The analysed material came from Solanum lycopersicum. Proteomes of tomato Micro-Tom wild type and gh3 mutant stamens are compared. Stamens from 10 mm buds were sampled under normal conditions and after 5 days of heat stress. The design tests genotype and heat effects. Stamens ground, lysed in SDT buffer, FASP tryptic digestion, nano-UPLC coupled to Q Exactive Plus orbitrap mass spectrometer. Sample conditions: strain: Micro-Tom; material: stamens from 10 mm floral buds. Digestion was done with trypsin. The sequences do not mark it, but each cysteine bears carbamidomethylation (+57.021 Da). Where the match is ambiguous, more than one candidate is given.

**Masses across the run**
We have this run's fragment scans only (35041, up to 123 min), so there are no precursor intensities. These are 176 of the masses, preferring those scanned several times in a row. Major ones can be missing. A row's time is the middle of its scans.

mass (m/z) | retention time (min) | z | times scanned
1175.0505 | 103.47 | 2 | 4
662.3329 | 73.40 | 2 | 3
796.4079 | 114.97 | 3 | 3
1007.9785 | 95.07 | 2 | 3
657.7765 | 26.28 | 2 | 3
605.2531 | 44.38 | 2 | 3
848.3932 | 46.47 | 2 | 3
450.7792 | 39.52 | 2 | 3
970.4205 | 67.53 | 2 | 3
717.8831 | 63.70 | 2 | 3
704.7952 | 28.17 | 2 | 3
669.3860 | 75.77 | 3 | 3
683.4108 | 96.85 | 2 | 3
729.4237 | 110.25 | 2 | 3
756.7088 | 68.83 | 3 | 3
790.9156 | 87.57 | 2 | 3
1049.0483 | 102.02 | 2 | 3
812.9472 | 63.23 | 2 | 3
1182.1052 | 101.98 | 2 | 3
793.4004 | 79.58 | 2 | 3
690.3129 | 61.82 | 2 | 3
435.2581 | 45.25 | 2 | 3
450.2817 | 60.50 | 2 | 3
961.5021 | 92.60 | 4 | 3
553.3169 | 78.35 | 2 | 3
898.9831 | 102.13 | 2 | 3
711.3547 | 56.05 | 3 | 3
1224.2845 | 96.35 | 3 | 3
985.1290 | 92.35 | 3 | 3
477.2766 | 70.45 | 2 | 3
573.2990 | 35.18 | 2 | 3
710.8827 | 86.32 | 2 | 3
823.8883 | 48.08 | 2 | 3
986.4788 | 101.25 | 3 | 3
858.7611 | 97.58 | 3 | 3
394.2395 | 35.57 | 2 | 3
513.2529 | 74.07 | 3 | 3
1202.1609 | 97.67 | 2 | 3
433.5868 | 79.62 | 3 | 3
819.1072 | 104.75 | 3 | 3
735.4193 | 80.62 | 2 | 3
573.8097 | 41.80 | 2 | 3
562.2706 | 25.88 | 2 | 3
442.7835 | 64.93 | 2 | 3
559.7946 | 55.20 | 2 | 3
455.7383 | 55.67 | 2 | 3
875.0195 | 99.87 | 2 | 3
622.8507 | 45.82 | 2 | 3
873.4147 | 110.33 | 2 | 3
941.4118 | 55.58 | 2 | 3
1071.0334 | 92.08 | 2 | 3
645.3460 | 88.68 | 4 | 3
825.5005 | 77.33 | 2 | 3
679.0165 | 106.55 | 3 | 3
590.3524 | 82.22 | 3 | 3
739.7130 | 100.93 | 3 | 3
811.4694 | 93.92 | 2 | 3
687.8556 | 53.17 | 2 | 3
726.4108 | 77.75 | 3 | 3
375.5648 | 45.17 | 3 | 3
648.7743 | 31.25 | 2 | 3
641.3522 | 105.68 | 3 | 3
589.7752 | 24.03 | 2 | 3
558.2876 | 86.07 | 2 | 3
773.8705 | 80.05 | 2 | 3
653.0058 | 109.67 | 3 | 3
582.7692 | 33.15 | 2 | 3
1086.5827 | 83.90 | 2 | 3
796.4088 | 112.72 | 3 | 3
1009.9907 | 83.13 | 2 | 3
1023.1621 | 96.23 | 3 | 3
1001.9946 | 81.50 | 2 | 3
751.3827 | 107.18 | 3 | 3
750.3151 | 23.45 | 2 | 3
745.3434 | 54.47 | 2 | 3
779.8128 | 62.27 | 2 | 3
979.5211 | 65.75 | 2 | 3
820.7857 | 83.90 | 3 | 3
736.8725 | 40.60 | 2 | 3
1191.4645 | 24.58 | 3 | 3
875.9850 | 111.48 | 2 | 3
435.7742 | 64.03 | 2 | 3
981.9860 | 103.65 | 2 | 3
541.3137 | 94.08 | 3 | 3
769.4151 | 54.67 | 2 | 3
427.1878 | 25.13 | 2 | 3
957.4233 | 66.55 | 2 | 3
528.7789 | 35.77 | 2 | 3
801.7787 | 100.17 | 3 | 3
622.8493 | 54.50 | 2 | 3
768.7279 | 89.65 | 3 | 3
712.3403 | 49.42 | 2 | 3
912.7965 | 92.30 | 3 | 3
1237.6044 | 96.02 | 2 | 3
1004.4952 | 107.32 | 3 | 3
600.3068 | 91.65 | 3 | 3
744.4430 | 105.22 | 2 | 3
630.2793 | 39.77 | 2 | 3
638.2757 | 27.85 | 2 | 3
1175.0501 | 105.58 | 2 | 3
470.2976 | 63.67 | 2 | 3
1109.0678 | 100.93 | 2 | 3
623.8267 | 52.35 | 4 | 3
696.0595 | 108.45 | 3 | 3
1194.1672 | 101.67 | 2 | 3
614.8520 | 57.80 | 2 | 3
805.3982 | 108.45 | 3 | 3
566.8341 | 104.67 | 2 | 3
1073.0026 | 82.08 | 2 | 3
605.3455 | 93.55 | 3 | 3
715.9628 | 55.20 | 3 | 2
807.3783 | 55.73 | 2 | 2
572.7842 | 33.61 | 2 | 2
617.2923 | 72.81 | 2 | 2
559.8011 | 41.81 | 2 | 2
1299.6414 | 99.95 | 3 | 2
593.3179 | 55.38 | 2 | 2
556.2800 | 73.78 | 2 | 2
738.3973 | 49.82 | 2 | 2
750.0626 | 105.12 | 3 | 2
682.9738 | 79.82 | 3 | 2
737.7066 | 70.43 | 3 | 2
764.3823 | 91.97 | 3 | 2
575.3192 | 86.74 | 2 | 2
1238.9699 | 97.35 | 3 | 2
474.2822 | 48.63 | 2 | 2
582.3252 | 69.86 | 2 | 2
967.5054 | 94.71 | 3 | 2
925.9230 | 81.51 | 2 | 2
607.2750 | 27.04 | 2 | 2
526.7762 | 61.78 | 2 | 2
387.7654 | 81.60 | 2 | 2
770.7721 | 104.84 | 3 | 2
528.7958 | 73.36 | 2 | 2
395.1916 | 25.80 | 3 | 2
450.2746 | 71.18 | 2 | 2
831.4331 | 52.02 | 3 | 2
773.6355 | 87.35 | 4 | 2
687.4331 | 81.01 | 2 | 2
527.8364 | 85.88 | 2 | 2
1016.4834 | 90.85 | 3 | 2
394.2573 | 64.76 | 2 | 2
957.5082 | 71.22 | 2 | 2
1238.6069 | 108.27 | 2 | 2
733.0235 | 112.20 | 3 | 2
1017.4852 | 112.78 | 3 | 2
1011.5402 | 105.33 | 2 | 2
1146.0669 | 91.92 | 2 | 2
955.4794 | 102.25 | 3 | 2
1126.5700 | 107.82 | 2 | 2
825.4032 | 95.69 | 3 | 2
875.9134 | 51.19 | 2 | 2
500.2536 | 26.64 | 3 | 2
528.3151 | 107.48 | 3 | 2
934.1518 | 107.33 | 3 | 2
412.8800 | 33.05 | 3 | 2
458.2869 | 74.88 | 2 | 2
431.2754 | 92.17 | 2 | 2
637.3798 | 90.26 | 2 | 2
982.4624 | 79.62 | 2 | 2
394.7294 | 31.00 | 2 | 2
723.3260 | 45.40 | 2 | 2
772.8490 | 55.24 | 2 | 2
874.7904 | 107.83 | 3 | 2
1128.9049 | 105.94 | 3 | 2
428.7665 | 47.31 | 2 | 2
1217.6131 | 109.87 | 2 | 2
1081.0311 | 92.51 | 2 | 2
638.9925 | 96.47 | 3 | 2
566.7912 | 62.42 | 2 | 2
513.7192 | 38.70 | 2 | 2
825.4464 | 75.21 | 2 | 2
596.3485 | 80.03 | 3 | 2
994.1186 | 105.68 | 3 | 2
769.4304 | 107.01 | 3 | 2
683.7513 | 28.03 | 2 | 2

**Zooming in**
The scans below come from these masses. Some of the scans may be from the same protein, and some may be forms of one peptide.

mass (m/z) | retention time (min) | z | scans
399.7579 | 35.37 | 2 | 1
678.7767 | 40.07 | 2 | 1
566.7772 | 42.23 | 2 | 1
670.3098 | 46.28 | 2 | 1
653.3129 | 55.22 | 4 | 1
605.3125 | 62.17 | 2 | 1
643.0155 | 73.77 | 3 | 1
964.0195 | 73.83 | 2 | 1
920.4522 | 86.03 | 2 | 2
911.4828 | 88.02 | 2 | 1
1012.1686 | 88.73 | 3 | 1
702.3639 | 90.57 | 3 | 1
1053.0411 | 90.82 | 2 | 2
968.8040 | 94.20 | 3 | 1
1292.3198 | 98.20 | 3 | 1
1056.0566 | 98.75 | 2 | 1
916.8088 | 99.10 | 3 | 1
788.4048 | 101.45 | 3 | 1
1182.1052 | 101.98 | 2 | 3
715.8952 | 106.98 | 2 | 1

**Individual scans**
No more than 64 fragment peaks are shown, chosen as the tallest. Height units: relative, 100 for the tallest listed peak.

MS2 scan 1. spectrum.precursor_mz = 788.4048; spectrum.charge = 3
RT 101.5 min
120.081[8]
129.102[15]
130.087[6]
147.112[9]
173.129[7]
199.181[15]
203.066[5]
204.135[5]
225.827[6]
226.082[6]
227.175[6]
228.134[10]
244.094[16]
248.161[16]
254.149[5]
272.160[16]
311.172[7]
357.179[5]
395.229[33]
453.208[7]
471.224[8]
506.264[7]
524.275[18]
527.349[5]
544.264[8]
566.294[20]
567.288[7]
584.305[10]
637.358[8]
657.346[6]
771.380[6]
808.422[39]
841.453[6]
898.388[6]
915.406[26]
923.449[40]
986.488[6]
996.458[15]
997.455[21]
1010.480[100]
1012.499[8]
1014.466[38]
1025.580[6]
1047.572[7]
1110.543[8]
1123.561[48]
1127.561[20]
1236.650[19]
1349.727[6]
Candidate peptides:
1. ENLNISDEVLLLSDGNLEFTK [confident, 99%]
Protein: Glutaredoxin-dependent peroxiredoxin (LOC104644379, A0A3Q7ILP6)
Peaks accounted for:
- immonium F, 120.081
- y1-H2O, 129.102
- y1-NH3, 130.087
- y1, 147.112
- internal LL-CO, 199.181
- internal SD, 203.066
- b2-H2O, 226.082
- internal LL, 227.175
- internal NL, 228.134
- b2, 244.094
- y2, 248.161
- b3, 357.179
- y3, 395.229
- b4-H2O, 453.208
- b4, 471.224
- y4-H2O, 506.264
- y4, 524.275
- b5-H2O, 566.294
- b5, 584.305
- y5, 637.358
- y7, 808.422
- b8-NH3, 898.388
- b8, 915.406
- y8, 923.449
- b9-H2O, 996.458
- b9-NH3, 997.455
- y9, 1010.480
- b9, 1014.466
- b10-NH3, 1110.543
- y10, 1123.561
- b10, 1127.561
- y11, 1236.650
- y12, 1349.727

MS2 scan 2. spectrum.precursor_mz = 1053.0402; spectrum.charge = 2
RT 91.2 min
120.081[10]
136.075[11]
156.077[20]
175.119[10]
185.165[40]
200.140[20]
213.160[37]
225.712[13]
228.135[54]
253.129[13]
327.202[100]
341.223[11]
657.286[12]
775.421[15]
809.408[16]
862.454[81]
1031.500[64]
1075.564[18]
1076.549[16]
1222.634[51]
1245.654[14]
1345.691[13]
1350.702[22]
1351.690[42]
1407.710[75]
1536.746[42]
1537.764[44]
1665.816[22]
Candidate peptides:
1. VLNLEEGGAFNVSSAEDILK [confident, 99%]
Protein: Glutaredoxin-dependent peroxiredoxin (LOC104644379, A0A3Q7ILP6)
Peaks accounted for:
- immonium F, 120.081
- a2, 185.165
- internal LN-CO, 200.140
- b2, 213.160
- internal LN, 228.135
- b3, 327.202
- y7, 775.421
- y8, 862.454
- y10, 1075.564
- y11, 1222.634
- y13, 1350.702
- y14, 1407.710
- y15, 1536.746
- y16, 1665.816

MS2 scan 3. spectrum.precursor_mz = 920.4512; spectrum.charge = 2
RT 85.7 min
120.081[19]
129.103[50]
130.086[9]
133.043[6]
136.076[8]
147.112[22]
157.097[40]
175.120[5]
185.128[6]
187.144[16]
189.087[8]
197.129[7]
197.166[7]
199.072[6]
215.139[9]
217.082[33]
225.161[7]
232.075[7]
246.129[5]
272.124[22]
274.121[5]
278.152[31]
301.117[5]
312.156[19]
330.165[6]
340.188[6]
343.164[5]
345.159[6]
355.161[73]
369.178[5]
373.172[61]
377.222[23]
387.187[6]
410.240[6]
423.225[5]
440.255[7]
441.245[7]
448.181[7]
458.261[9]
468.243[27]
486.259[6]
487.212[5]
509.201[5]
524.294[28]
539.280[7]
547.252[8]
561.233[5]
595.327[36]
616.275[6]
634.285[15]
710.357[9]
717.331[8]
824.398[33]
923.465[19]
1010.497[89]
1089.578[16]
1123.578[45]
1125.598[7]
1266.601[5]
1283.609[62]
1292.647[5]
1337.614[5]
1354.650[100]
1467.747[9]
Candidate peptides:
1. GVDTIACISVNDAFVMK [confident, 99%]
Protein: Glutaredoxin-dependent peroxiredoxin (LOC104644379, A0A3Q7ILP6)
Peaks accounted for:
- immonium F, 120.081
- a2, 129.103
- y1-NH3, 130.086
- immonium C(cam), 133.043
- y1, 147.112
- b2, 157.097
- internal IA, 185.128
- internal TI-CO, 187.144
- internal DT-CO, 189.087
- internal TI-H2O, 197.129
- internal DT-H2O, 199.072
- internal TI, 215.139
- internal DT, 217.082
- internal AC, 232.075
- internal CI-CO, 246.129
- b3, 272.124
- internal CI, 274.121
- y2, 278.152
- internal DTI-H2O, 312.156
- internal DTI, 330.165
- internal IAC, 345.159
- b4-H2O, 355.161
- b4, 373.172
- y3, 377.222
- internal NDAF, 448.181
- a5, 458.261
- b5-H2O, 468.243
- b5, 486.259
- y4, 524.294
- b6-H2O, 539.280
- y5, 595.327
- y6, 710.357
- b7, 717.331
- y7, 824.398
- y8, 923.465
- y9, 1010.497
- y10, 1123.578
- y11-NH3, 1266.601
- y11, 1283.609
- y12-NH3, 1337.614
- y12, 1354.650
- y13, 1467.747

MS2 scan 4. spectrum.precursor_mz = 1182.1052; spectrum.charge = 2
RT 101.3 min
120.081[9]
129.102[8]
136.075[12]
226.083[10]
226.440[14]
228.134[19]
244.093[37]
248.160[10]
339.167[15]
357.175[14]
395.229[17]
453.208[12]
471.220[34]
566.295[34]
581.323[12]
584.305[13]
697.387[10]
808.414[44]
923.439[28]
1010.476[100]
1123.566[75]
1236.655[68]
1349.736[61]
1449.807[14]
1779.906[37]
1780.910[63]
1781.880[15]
Same neutral mass as scan 1, in a different charge state and at about the same time. The peaks in common include that scan's y2, y3, y7, y8, y9, y10, y11 and y12.
Candidate peptides:
1. ENLNISDEVLLLSDGNLEFTK [confident, 99%]
Protein: Glutaredoxin-dependent peroxiredoxin (LOC104644379, A0A3Q7ILP6)
Peaks accounted for:
- immonium F, 120.081
- y1-H2O, 129.102
- b2-H2O, 226.083
- internal NL, 228.134
- b2, 244.093
- y2, 248.160
- b3-H2O, 339.167
- b3, 357.175
- y3, 395.229
- b4-H2O, 453.208
- b4, 471.220
- b5-H2O, 566.295
- b5, 584.305
- y7, 808.414
- y8, 923.439
- y9, 1010.476
- y10, 1123.566
- y11, 1236.655
- y12, 1349.736
- y16, 1779.906
- y16 isotope, 1780.910

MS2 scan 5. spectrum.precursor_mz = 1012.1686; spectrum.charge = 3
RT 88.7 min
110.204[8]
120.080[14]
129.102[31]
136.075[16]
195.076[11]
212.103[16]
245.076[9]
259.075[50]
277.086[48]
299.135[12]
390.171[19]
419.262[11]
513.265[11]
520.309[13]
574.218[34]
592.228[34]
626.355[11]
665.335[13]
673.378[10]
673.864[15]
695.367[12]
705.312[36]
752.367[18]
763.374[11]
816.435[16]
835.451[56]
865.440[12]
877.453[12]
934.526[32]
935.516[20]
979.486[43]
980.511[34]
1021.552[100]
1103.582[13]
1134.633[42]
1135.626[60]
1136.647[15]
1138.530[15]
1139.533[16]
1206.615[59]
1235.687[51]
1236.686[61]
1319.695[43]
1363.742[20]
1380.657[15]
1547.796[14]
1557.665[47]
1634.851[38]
Candidate peptides:
1. LPNSTLSYFDSSDELQTLSVSDLTSGKK via the M+2 peak [probable, 90%]
Protein: Glutaredoxin-dependent peroxiredoxin (LOC104644379, A0A3Q7ILP6)
Peaks accounted for:
- immonium F, 120.080
- y1-H2O, 129.102
- immonium Y, 136.075
- internal PNS, 299.135
- y4, 419.262
- b5, 513.265
- y5, 520.309
- b6, 626.355
- y13-H2O²⁺, 673.378
- y13-NH3²⁺, 673.864
- b7-H2O, 695.367
- y8, 835.451
- y9, 934.526
- y10, 1021.552
- y11, 1134.633
- b10, 1138.530
- b10 isotope, 1139.533
- y12, 1235.687
- y12 isotope, 1236.686
- y13, 1363.742

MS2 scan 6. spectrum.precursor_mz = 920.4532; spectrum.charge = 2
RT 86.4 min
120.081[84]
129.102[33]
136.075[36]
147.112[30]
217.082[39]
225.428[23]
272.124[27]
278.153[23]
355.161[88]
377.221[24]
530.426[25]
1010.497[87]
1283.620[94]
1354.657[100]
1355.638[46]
The same precursor as scan 3. Shared peaks include scan 3's b3, y1, y2, y3, y9, y11 and y12.
Candidate peptides:
1. GVDTIACISVNDAFVMK [probable, 90%]
Protein: Glutaredoxin-dependent peroxiredoxin (LOC104644379, A0A3Q7ILP6)
Peaks accounted for:
- immonium F, 120.081
- a2, 129.102
- y1, 147.112
- internal DT, 217.082
- b3, 272.124
- y2, 278.153
- b4-H2O, 355.161
- y3, 377.221
- y9, 1010.497
- y11, 1283.620
- y12, 1354.657

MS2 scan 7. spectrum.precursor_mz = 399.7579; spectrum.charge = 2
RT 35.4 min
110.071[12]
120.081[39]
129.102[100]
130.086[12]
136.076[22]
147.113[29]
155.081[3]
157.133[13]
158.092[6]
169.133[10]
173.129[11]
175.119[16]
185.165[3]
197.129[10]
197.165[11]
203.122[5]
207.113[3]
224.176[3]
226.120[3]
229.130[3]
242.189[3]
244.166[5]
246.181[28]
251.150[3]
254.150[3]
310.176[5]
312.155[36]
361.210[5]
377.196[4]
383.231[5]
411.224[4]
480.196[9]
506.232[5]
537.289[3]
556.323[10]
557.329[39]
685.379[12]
Candidate peptides:
1. KLPVDVK [probable, 90%]
Protein: Uncharacterized protein (A0A3Q7HHX1)
Peaks accounted for:
- y1-H2O, 129.102
- y1-NH3, 130.086
- y1, 147.113
- b2-H2O, 224.176
- b2, 242.189
- y2, 246.181
- internal PVD, 312.155
- y3, 361.210
- internal PVDV, 411.224
- y5, 557.329

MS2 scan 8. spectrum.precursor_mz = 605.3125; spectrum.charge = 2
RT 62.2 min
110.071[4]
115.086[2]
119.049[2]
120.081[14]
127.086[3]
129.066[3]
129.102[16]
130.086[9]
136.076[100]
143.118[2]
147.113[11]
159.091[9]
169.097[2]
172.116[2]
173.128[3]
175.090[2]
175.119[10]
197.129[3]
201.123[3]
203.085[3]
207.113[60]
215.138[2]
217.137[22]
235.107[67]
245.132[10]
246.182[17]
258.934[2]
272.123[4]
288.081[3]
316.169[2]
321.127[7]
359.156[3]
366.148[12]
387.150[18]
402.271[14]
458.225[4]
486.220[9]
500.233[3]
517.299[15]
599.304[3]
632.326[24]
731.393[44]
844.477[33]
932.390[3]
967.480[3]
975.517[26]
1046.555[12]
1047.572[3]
Candidate peptides:
1. YAMLVDDGVVK [confident, 99%]
Protein: Glutaredoxin-dependent peroxiredoxin (LOC104644379, A0A3Q7ILP6)
Peaks accounted for:
- y1-H2O, 129.102
- y1-NH3, 130.086
- immonium Y, 136.076
- y1, 147.113
- internal AM-CO, 175.090
- internal AM, 203.085
- a2, 207.113
- internal ML-CO, 217.137
- b2, 235.107
- internal ML, 245.132
- y2, 246.182
- internal DGV, 272.123
- internal DDG, 288.081
- internal AML, 316.169
- b3, 366.148
- internal VDDG, 387.150
- y4, 402.271
- y5, 517.299
- y6, 632.326
- y7, 731.393
- y8, 844.477
- y9, 975.517
- y10, 1046.555

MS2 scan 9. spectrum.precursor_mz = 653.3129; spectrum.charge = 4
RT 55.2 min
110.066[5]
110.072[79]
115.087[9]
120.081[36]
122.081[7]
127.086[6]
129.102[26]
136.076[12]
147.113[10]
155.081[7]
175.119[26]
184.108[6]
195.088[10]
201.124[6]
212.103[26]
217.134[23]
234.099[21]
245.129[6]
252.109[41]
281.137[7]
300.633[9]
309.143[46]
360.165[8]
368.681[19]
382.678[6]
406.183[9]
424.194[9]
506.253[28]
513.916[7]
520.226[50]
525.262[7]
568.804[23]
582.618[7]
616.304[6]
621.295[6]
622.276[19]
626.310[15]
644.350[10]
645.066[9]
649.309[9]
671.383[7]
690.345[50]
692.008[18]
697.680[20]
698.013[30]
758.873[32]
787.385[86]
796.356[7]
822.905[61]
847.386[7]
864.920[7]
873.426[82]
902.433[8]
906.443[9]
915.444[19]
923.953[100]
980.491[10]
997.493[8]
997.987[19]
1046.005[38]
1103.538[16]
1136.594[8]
Candidate peptides:
1. GGHGPNPFTTAGHQDRPNGYLFNR [confident, 99%]
Protein: BAC19.9 (Q9FYW7)
Peaks accounted for:
- immonium H, 110.072
- immonium F, 120.081
- internal GP-CO, 127.086
- immonium Y, 136.076
- internal GP, 155.081
- y1, 175.119
- internal PN-CO, 184.108
- internal GH, 195.088
- internal PN, 212.103
- internal PF-CO, 217.134
- b3-H2O, 234.099
- internal PF, 245.129
- b3, 252.109
- b7-NH3²⁺, 300.633
- b7²⁺, 309.143
- b8²⁺, 382.678
- b5, 406.183
- b9-H2O²⁺, 424.194
- y12³⁺, 506.253
- b6, 520.226
- y13³⁺, 525.262
- y9²⁺, 568.804
- y15³⁺, 582.618
- y16³⁺, 616.304
- y10²⁺, 626.310
- y11²⁺, 690.345
- y18³⁺, 697.680
- y18³⁺ isotope, 698.013
- y12²⁺, 758.873
- y13²⁺, 787.385
- y14²⁺, 822.905
- b9-H2O, 847.386
- y15-NH3²⁺, 864.920
- y15²⁺, 873.426
- y16-NH3²⁺, 915.444
- y16²⁺, 923.953
- y8, 980.491
- y17²⁺, 997.493
- y18²⁺, 1046.005
- y9, 1136.594

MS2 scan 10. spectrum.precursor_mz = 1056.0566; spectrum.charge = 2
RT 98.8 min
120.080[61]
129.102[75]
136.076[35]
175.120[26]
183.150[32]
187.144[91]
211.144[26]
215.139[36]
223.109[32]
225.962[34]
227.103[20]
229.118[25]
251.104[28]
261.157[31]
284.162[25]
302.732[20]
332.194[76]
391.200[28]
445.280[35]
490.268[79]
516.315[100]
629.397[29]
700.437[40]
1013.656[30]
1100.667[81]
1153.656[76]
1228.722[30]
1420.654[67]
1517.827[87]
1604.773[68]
Candidate peptides:
1. TLSYETGMQSSLLALALANK [confident, 99%]
Protein: Uncharacterized protein (A0A3Q7HHX1)
Peaks accounted for:
- y1-H2O, 129.102
- immonium Y, 136.076
- a2, 187.144
- b2, 215.139
- internal SY-CO, 223.109
- internal SY, 251.104
- y2, 261.157
- b3-H2O, 284.162
- y3, 332.194
- y4, 445.280
- y5, 516.315
- y6, 629.397
- y7, 700.437
- y11, 1100.667
- y12, 1228.722
- y15, 1517.827

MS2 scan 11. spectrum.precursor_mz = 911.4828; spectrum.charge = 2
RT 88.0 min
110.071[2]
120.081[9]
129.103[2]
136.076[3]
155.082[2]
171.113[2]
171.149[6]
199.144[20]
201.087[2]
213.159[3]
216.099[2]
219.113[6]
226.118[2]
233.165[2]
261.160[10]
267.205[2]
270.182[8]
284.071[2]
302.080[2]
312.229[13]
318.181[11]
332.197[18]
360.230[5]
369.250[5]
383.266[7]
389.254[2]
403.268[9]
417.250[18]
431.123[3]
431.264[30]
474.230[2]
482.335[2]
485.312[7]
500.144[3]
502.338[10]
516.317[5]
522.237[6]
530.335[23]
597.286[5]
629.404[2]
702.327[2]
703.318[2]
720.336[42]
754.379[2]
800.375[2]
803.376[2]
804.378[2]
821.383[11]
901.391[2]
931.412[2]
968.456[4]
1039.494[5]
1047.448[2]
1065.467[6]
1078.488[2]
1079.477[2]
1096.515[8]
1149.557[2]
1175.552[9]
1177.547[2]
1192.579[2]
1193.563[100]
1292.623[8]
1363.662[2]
Candidate peptides:
1. VVLFAVPGAFTPTCSQK [confident, 99%]
Protein: Glutaredoxin-dependent peroxiredoxin (LOC104644379, A0A3Q7ILP6)
Peaks accounted for:
- immonium F, 120.081
- y1-H2O, 129.103
- internal PG, 155.082
- internal AV, 171.113
- a2, 171.149
- b2, 199.144
- internal VL, 213.159
- internal SQ, 216.099
- internal FA, 219.113
- internal PGA, 226.118
- internal LF-CO, 233.165
- internal LF, 261.160
- b3, 312.229
- internal FAV, 318.181
- internal LFA, 332.197
- internal VLF, 360.230
- internal VLFA, 431.264
- a5, 502.338
- y4, 522.237
- b5, 530.335
- y11²⁺, 597.286
- b6, 629.404
- y6-H2O, 702.327
- y6, 720.336
- y7-H2O, 803.376
- y7, 821.383
- y8, 968.456
- y9, 1039.494
- y10-NH3, 1079.477
- y10, 1096.515
- y11-H2O, 1175.552
- y11, 1193.563
- y12, 1292.623
- y13, 1363.662

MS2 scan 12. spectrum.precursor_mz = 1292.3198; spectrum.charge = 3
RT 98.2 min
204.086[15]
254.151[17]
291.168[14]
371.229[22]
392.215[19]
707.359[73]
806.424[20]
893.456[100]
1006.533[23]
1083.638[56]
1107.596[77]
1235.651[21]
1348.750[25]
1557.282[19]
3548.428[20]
Candidate peptides:
1. ISAVISVGDKLPNSTLSYFDSSDELQTLSVSDLTSGK via the M+1 peak [likely, 75%]
2. ISAVISVGDKLPN[Deamidated]STLSYFDSSDELQTLSVSDLTSGK [unlikely, 15%]
The extra dalton could be deamidation or an isotope peak.
Protein: Glutaredoxin-dependent peroxiredoxin (LOC104644379, A0A3Q7ILP6)
Peaks accounted for, assuming the first:
- b3-H2O, 254.151
- y3, 291.168
- b4, 371.229
- y4, 392.215
- y7, 707.359
- y8, 806.424
- y9, 893.456
- y10, 1006.533
- b11, 1083.638
- y11, 1107.596
- y12, 1235.651
- y13, 1348.750

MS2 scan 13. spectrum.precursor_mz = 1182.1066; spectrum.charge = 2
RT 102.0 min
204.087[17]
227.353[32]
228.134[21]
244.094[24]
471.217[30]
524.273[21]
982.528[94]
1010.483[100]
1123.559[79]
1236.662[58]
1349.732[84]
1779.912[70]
Same precursor as scan 4. Shared peaks include that scan's b2, b4, y9, y10, y11, y12 and y16.
Candidate peptides:
1. ENLNISDEVLLLSDGNLEFTK [probable, 90%]
Protein: Glutaredoxin-dependent peroxiredoxin (LOC104644379, A0A3Q7ILP6)
Peaks accounted for:
- internal NL, 228.134
- b2, 244.094
- b4, 471.217
- y4, 524.273
- y9, 1010.483
- y10, 1123.559
- y11, 1236.662
- y12, 1349.732
- y16, 1779.912

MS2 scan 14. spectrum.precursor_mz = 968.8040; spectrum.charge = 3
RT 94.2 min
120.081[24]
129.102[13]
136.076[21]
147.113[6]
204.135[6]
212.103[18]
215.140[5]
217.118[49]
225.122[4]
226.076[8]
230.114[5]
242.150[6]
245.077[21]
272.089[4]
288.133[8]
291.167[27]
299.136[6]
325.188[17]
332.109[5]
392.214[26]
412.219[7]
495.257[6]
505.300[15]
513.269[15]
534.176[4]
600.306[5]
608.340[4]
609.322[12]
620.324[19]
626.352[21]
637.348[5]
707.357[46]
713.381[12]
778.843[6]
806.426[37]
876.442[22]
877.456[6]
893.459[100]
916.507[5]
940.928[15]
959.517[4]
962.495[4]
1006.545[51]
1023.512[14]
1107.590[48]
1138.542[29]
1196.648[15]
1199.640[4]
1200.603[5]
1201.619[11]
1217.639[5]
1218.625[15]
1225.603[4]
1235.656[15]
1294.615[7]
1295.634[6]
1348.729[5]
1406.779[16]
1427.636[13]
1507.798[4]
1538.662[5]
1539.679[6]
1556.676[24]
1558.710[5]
Candidate peptides:
1. LPNSTLSYFDSSDELQTLSVSDLTSGK [confident, 99%]
Protein: Glutaredoxin-dependent peroxiredoxin (LOC104644379, A0A3Q7ILP6)
Peaks accounted for:
- immonium F, 120.081
- y1-H2O, 129.102
- immonium Y, 136.076
- y1, 147.113
- y2, 204.135
- internal PN, 212.103
- internal TL, 215.140
- internal QT, 230.114
- internal LQ, 242.150
- internal DE, 245.077
- y3, 291.167
- internal PNS, 299.136
- b3, 325.188
- internal SDE, 332.109
- y4, 392.214
- b4, 412.219
- b5-H2O, 495.257
- y5, 505.300
- b5, 513.269
- b6-H2O, 608.340
- b6-NH3, 609.322
- y6, 620.324
- b6, 626.352
- y7, 707.357
- b7, 713.381
- y8, 806.426
- b8, 876.442
- y9, 893.459
- y10, 1006.545
- b9, 1023.512
- y11, 1107.590
- b10, 1138.542
- y12-H2O, 1217.639
- y12-NH3, 1218.625
- y12, 1235.656
- y13, 1348.729
- b13, 1427.636
- b14-H2O, 1538.662
- b14-H2O isotope, 1539.679
- b14, 1556.676

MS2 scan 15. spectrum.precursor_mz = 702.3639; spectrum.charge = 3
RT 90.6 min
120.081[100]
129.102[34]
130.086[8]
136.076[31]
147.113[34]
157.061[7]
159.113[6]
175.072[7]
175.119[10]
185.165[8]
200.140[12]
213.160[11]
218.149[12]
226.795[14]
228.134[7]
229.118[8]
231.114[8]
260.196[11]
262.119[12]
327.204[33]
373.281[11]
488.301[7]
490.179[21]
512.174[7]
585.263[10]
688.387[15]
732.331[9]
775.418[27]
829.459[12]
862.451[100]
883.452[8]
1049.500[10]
The same neutral mass as scan 2, in a different charge state. Shared peaks include that scan's b2, b3, y7 and y8.
Candidate peptides:
1. VLNLEEGGAFNVSSAEDILK [confident, 99%]
Protein: Glutaredoxin-dependent peroxiredoxin (LOC104644379, A0A3Q7ILP6)
Peaks accounted for:
- immonium F, 120.081
- y1-H2O, 129.102
- y1-NH3, 130.086
- y1, 147.113
- internal SS-H2O, 157.061
- internal SS, 175.072
- a2, 185.165
- internal LN-CO, 200.140
- b2, 213.160
- internal LN, 228.134
- internal DI, 229.118
- y2, 260.196
- internal FN, 262.119
- b3, 327.204
- y3, 373.281
- y6, 688.387
- y7, 775.418
- y8, 862.451
- b9, 883.452

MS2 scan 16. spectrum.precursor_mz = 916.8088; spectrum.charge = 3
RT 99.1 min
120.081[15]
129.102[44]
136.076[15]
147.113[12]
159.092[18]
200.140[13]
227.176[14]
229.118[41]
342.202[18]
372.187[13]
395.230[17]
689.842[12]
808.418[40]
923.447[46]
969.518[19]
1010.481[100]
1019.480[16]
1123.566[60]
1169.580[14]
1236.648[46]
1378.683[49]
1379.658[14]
Compared with scan 13, the neutral mass is about 385.21 Da heavier. Shared peaks include scan 13's y9, y10 and y11.
Candidate peptides:
1. AWKENLNISDEVLLLSDGNLEFTK [probable, 90%]
Protein: Glutaredoxin-dependent peroxiredoxin (LOC104644379, A0A3Q7ILP6)
Peaks accounted for:
- immonium F, 120.081
- y1-H2O, 129.102
- y1, 147.113
- immonium W, 159.092
- internal LL, 227.176
- internal EV, 229.118
- internal EVL, 342.202
- internal KEN, 372.187
- y3, 395.230
- y7, 808.418
- y8, 923.447
- b8, 969.518
- y9, 1010.481
- y10, 1123.566
- y11, 1236.648

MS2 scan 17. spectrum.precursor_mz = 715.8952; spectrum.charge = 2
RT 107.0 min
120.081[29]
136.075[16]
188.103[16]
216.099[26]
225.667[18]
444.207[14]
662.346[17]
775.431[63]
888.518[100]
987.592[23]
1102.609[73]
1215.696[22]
Candidate peptides:
1. NTLDVLLEAISSR [confident, 99%]
Protein: Peroxisomal adenine nucleotide carrier 1 (LOC101249855, A0A3Q7EHJ5)
Peaks accounted for:
- a2, 188.103
- b2, 216.099
- b4, 444.207
- y6, 662.346
- y7, 775.431
- y8, 888.518
- y9, 987.592
- y10, 1102.609
- y11, 1215.696

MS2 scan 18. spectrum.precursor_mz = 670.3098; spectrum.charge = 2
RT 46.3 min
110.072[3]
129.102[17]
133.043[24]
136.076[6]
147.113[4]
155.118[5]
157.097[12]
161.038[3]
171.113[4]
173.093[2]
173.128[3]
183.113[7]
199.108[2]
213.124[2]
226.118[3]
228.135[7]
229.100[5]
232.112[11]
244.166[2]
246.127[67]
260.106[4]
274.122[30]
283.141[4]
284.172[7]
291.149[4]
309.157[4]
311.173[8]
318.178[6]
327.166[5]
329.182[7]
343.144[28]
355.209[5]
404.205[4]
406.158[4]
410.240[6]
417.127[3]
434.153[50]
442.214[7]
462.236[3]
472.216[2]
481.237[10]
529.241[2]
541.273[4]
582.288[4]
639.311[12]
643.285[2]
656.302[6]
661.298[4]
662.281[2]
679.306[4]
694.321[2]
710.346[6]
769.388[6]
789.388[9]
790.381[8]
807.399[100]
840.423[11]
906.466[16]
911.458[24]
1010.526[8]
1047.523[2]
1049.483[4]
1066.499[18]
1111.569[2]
Candidate peptides:
1. CLCVPAGTYGNK [confident, 99%]
Protein: Protein GAST1 (GAST1, P27057)
Peaks accounted for:
- y1-H2O, 129.102
- a1, 133.043
- immonium Y, 136.076
- y1, 147.113
- internal PAG, 226.118
- internal CV-CO, 232.112
- a2, 246.127
- internal CV, 260.106
- b2, 274.122
- y3, 318.178
- internal PAGT, 327.166
- y8²⁺, 404.205
- a3, 406.158
- b3, 434.153
- y4, 481.237
- y5, 582.288
- y6, 639.311
- precursor-H2O²⁺, 661.298
- y7, 710.346
- y8-H2O, 789.388
- y8-NH3, 790.381
- y8, 807.399
- y9, 906.466
- y10, 1066.499
Probably co-isolated: GVATVAALDADAHK/2 at m/z 669.85, with b2 157.097, b3 228.135, y2 284.172, b4 329.182, y3 355.209, y5 541.273, y6 656.302, y7 769.388, y8 840.423, y9 911.458, y10 1010.526, y11 1111.569

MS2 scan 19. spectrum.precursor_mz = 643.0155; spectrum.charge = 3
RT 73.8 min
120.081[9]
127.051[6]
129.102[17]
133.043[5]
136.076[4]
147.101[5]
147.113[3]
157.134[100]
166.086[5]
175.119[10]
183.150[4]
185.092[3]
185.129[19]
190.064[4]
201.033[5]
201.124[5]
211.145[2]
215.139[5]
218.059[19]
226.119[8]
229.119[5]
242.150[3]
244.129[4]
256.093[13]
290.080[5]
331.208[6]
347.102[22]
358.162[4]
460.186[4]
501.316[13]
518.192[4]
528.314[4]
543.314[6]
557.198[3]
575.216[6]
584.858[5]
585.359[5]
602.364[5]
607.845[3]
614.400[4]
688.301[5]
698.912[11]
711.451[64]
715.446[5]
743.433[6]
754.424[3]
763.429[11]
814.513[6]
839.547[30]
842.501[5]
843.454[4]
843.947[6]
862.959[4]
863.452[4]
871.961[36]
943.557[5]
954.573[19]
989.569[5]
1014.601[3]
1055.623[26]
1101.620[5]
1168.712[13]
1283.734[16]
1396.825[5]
Candidate peptides:
1. AIGCELDLTDKPIGLGVR [confident, 99%]
Protein: Glutaredoxin-dependent peroxiredoxin (LOC104644379, A0A3Q7ILP6)
Peaks accounted for:
- immonium C(cam), 133.043
- a2, 157.134
- y1, 175.119
- internal PI-CO, 183.150
- b2, 185.129
- internal GC-CO, 190.064
- internal LD-CO, 201.124
- internal PI, 211.145
- internal LT, 215.139
- internal GC, 218.059
- internal LD, 229.119
- b3, 242.150
- internal DK, 244.129
- internal CE, 290.080
- y3, 331.208
- internal GCE, 347.102
- internal ELD, 358.162
- internal IGCE, 460.186
- y5, 501.316
- internal CELD, 518.192
- y10²⁺, 528.314
- y11²⁺, 584.858
- y11²⁺ isotope, 585.359
- y6, 614.400
- y13²⁺, 698.912
- y7, 711.451
- y14-H2O²⁺, 754.424
- y14²⁺, 763.429
- y8, 839.547
- y15²⁺, 843.454
- y16-H2O²⁺, 862.959
- y16-NH3²⁺, 863.452
- y16²⁺, 871.961
- y9, 954.573
- y10, 1055.623
- y11, 1168.712
- y12, 1283.734
- y13, 1396.825

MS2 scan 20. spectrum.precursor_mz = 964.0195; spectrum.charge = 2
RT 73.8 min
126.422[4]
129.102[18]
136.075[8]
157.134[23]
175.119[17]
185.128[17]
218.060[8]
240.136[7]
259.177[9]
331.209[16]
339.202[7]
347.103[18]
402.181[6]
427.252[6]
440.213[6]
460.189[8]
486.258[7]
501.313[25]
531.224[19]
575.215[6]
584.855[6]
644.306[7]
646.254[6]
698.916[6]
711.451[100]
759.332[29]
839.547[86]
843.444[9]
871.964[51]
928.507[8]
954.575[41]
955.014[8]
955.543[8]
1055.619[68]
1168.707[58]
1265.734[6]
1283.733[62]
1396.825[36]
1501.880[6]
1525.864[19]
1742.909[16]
Same neutral mass as scan 19, in a different charge state and at about the same time. The peaks in common include scan 19's y10, y11, y11²⁺, y12, y13, y13²⁺, y15²⁺ and y16²⁺.
Candidate peptides:
1. AIGCELDLTDKPIGLGVR [confident, 99%]
Protein: Glutaredoxin-dependent peroxiredoxin (LOC104644379, A0A3Q7ILP6)
Peaks accounted for:
- a2, 157.134
- y1, 175.119
- b2, 185.128
- internal GC, 218.060
- y3, 331.209
- internal GCE, 347.103
- b4, 402.181
- internal IGCE, 460.189
- y5, 501.313
- b5, 531.224
- y11²⁺, 584.855
- b6, 644.306
- y13²⁺, 698.916
- y7, 711.451
- b7, 759.332
- y8, 839.547
- y15²⁺, 843.444
- y16²⁺, 871.964
- y17²⁺, 928.507
- y9, 954.575
- precursor-H2O²⁺, 955.014
- y10, 1055.619
- y11, 1168.707
- y12-H2O, 1265.734
- y12, 1283.733
- y13, 1396.825
- y14, 1525.864
- y16, 1742.909

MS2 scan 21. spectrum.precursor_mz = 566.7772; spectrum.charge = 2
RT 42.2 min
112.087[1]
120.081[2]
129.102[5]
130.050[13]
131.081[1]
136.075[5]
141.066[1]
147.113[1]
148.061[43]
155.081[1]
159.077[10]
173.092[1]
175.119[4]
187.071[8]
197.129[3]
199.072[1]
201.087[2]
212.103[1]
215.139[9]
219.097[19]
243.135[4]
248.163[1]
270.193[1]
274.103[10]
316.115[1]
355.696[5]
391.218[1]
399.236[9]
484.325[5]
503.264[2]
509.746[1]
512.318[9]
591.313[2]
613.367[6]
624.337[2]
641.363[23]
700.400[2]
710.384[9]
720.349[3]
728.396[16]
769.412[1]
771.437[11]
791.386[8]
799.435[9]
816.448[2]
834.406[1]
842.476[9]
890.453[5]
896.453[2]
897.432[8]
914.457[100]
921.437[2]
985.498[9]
Candidate peptides:
1. RLELESADAE [confident, 99%]
Protein: BAC19.9 (Q9FYW7)
Peaks accounted for:
- immonium R-NH3, 112.087
- y1-H2O, 130.050
- internal SA-CO, 131.081
- internal SA-H2O, 141.066
- y1, 148.061
- internal SA, 159.077
- internal AD, 187.071
- y2-H2O, 201.087
- internal LE-CO, 215.139
- y2, 219.097
- internal LE, 243.135
- b2, 270.193
- internal SAD, 274.103
- y3-H2O, 316.115
- b6-H2O²⁺, 355.696
- b7-H2O²⁺, 391.218
- b3, 399.236
- a4, 484.325
- b4, 512.318
- a5, 613.367
- b5-NH3, 624.337
- b5, 641.363
- a6, 700.400
- b6-H2O, 710.384
- b6, 728.396
- a7, 771.437
- b7, 799.435
- b8-H2O, 896.453
- b8-NH3, 897.432
- b8, 914.457
- b9, 985.498

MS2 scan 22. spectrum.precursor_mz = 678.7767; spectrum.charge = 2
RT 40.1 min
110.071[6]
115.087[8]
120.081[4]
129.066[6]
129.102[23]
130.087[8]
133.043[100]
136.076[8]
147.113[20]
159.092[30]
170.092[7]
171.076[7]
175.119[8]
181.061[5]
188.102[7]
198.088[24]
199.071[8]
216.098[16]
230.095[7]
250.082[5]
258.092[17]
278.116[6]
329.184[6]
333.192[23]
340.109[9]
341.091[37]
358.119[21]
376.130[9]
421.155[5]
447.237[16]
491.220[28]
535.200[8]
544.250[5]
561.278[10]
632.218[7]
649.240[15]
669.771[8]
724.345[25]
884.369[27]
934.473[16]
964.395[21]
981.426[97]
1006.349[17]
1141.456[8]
Candidate peptides:
1. QSCPCYNNWK [confident, 99%]
Protein: Protein GAST1 (GAST1, P27057) (or a close relative)
Peaks accounted for:
- y1-H2O, 129.102
- y1-NH3, 130.087
- immonium C(cam), 133.043
- immonium Y, 136.076
- y1, 147.113
- immonium W, 159.092
- a2, 188.102
- b2-H2O, 198.088
- b2-NH3, 199.071
- b2, 216.098
- internal CP-CO, 230.095
- internal CP, 258.092
- internal YN, 278.116
- y2, 333.192
- b3-H2O, 358.119
- b3, 376.130
- internal PCY, 421.155
- y3, 447.237
- y7²⁺, 491.220
- internal PCYN, 535.200
- y4-NH3, 544.250
- y4, 561.278
- internal PCYNN, 649.240
- precursor-H2O²⁺, 669.771
- y5, 724.345
- y6, 884.369
- y7-NH3, 964.395
- y7, 981.426
- b8-H2O, 1006.349
- y8, 1141.456

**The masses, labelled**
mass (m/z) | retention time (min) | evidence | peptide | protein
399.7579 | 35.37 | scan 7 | KLPVDVK | Uncharacterized protein (A0A3Q7HHX1)
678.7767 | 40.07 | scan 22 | QSCPCYNNWK | GAST1 (or a close relative)
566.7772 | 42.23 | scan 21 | RLELESADAE | BAC19.9 (Q9FYW7)
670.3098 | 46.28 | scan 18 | CLCVPAGTYGNK | GAST1
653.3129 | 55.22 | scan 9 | GGHGPNPFTTAGHQDRPNGYLFNR | BAC19.9 (Q9FYW7)
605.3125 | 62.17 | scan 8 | YAMLVDDGVVK | Glutaredoxin-dependent peroxiredoxin (A0A3Q7ILP6)
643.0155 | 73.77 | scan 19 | AIGCELDLTDKPIGLGVR | Glutaredoxin-dependent peroxiredoxin (A0A3Q7ILP6)
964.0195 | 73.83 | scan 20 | AIGCELDLTDKPIGLGVR | Glutaredoxin-dependent peroxiredoxin (A0A3Q7ILP6)
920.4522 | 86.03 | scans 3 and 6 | GVDTIACISVNDAFVMK | Glutaredoxin-dependent peroxiredoxin (A0A3Q7ILP6)
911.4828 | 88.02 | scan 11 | VVLFAVPGAFTPTCSQK | Glutaredoxin-dependent peroxiredoxin (A0A3Q7ILP6)
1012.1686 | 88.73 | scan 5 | LPNSTLSYFDSSDELQTLSVSDLTSGKK via the M+2 peak | Glutaredoxin-dependent peroxiredoxin (A0A3Q7ILP6)
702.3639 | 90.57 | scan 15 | VLNLEEGGAFNVSSAEDILK | Glutaredoxin-dependent peroxiredoxin (A0A3Q7ILP6)
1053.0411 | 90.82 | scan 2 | VLNLEEGGAFNVSSAEDILK | Glutaredoxin-dependent peroxiredoxin (A0A3Q7ILP6)
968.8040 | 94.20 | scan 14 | LPNSTLSYFDSSDELQTLSVSDLTSGK | Glutaredoxin-dependent peroxiredoxin (A0A3Q7ILP6)
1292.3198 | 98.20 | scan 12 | ISAVISVGDKLPNSTLSYFDSSDELQTLSVSDLTSGK via the M+1 peak (uncertain) | Glutaredoxin-dependent peroxiredoxin (A0A3Q7ILP6)
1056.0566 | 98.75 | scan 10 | TLSYETGMQSSLLALALANK | Uncharacterized protein (A0A3Q7HHX1)
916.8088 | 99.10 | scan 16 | AWKENLNISDEVLLLSDGNLEFTK | Glutaredoxin-dependent peroxiredoxin (A0A3Q7ILP6)
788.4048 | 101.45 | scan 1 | ENLNISDEVLLLSDGNLEFTK | Glutaredoxin-dependent peroxiredoxin (A0A3Q7ILP6)
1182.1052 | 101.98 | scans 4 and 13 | ENLNISDEVLLLSDGNLEFTK | Glutaredoxin-dependent peroxiredoxin (A0A3Q7ILP6)
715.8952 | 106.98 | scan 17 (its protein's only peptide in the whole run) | NTLDVLLEAISSR | Peroxisomal adenine nucleotide carrier 1 (A0A3Q7EHJ5) (rests on one peptide)

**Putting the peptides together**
- Scans 1, 2, 3, 4, 5, 6, 8, 11, 12, 13, 14, 15, 16, 19 and 20: 10 peptides of Glutaredoxin-dependent peroxiredoxin (LOC104644379, A0A3Q7ILP6). These scans cover residues 64-118, 134-192 and 196-226 of its 228 residues.
- Scans 7 and 10: 2 peptides of Uncharacterized protein (A0A3Q7HHX1). These scans cover residues 915-921 and 1022-1041 of its 1089 residues.
- Scans 9 and 21: 2 peptides of BAC19.9 (Q9FYW7). These scans cover residues 269-292 and 344-353 of its 353 residues.
- Scans 18 and 22: 2 peptides of Protein GAST1 (GAST1, P27057). These scans cover residues 82-103 of its 112 residues. 1 of the peptides could also come from a close relative.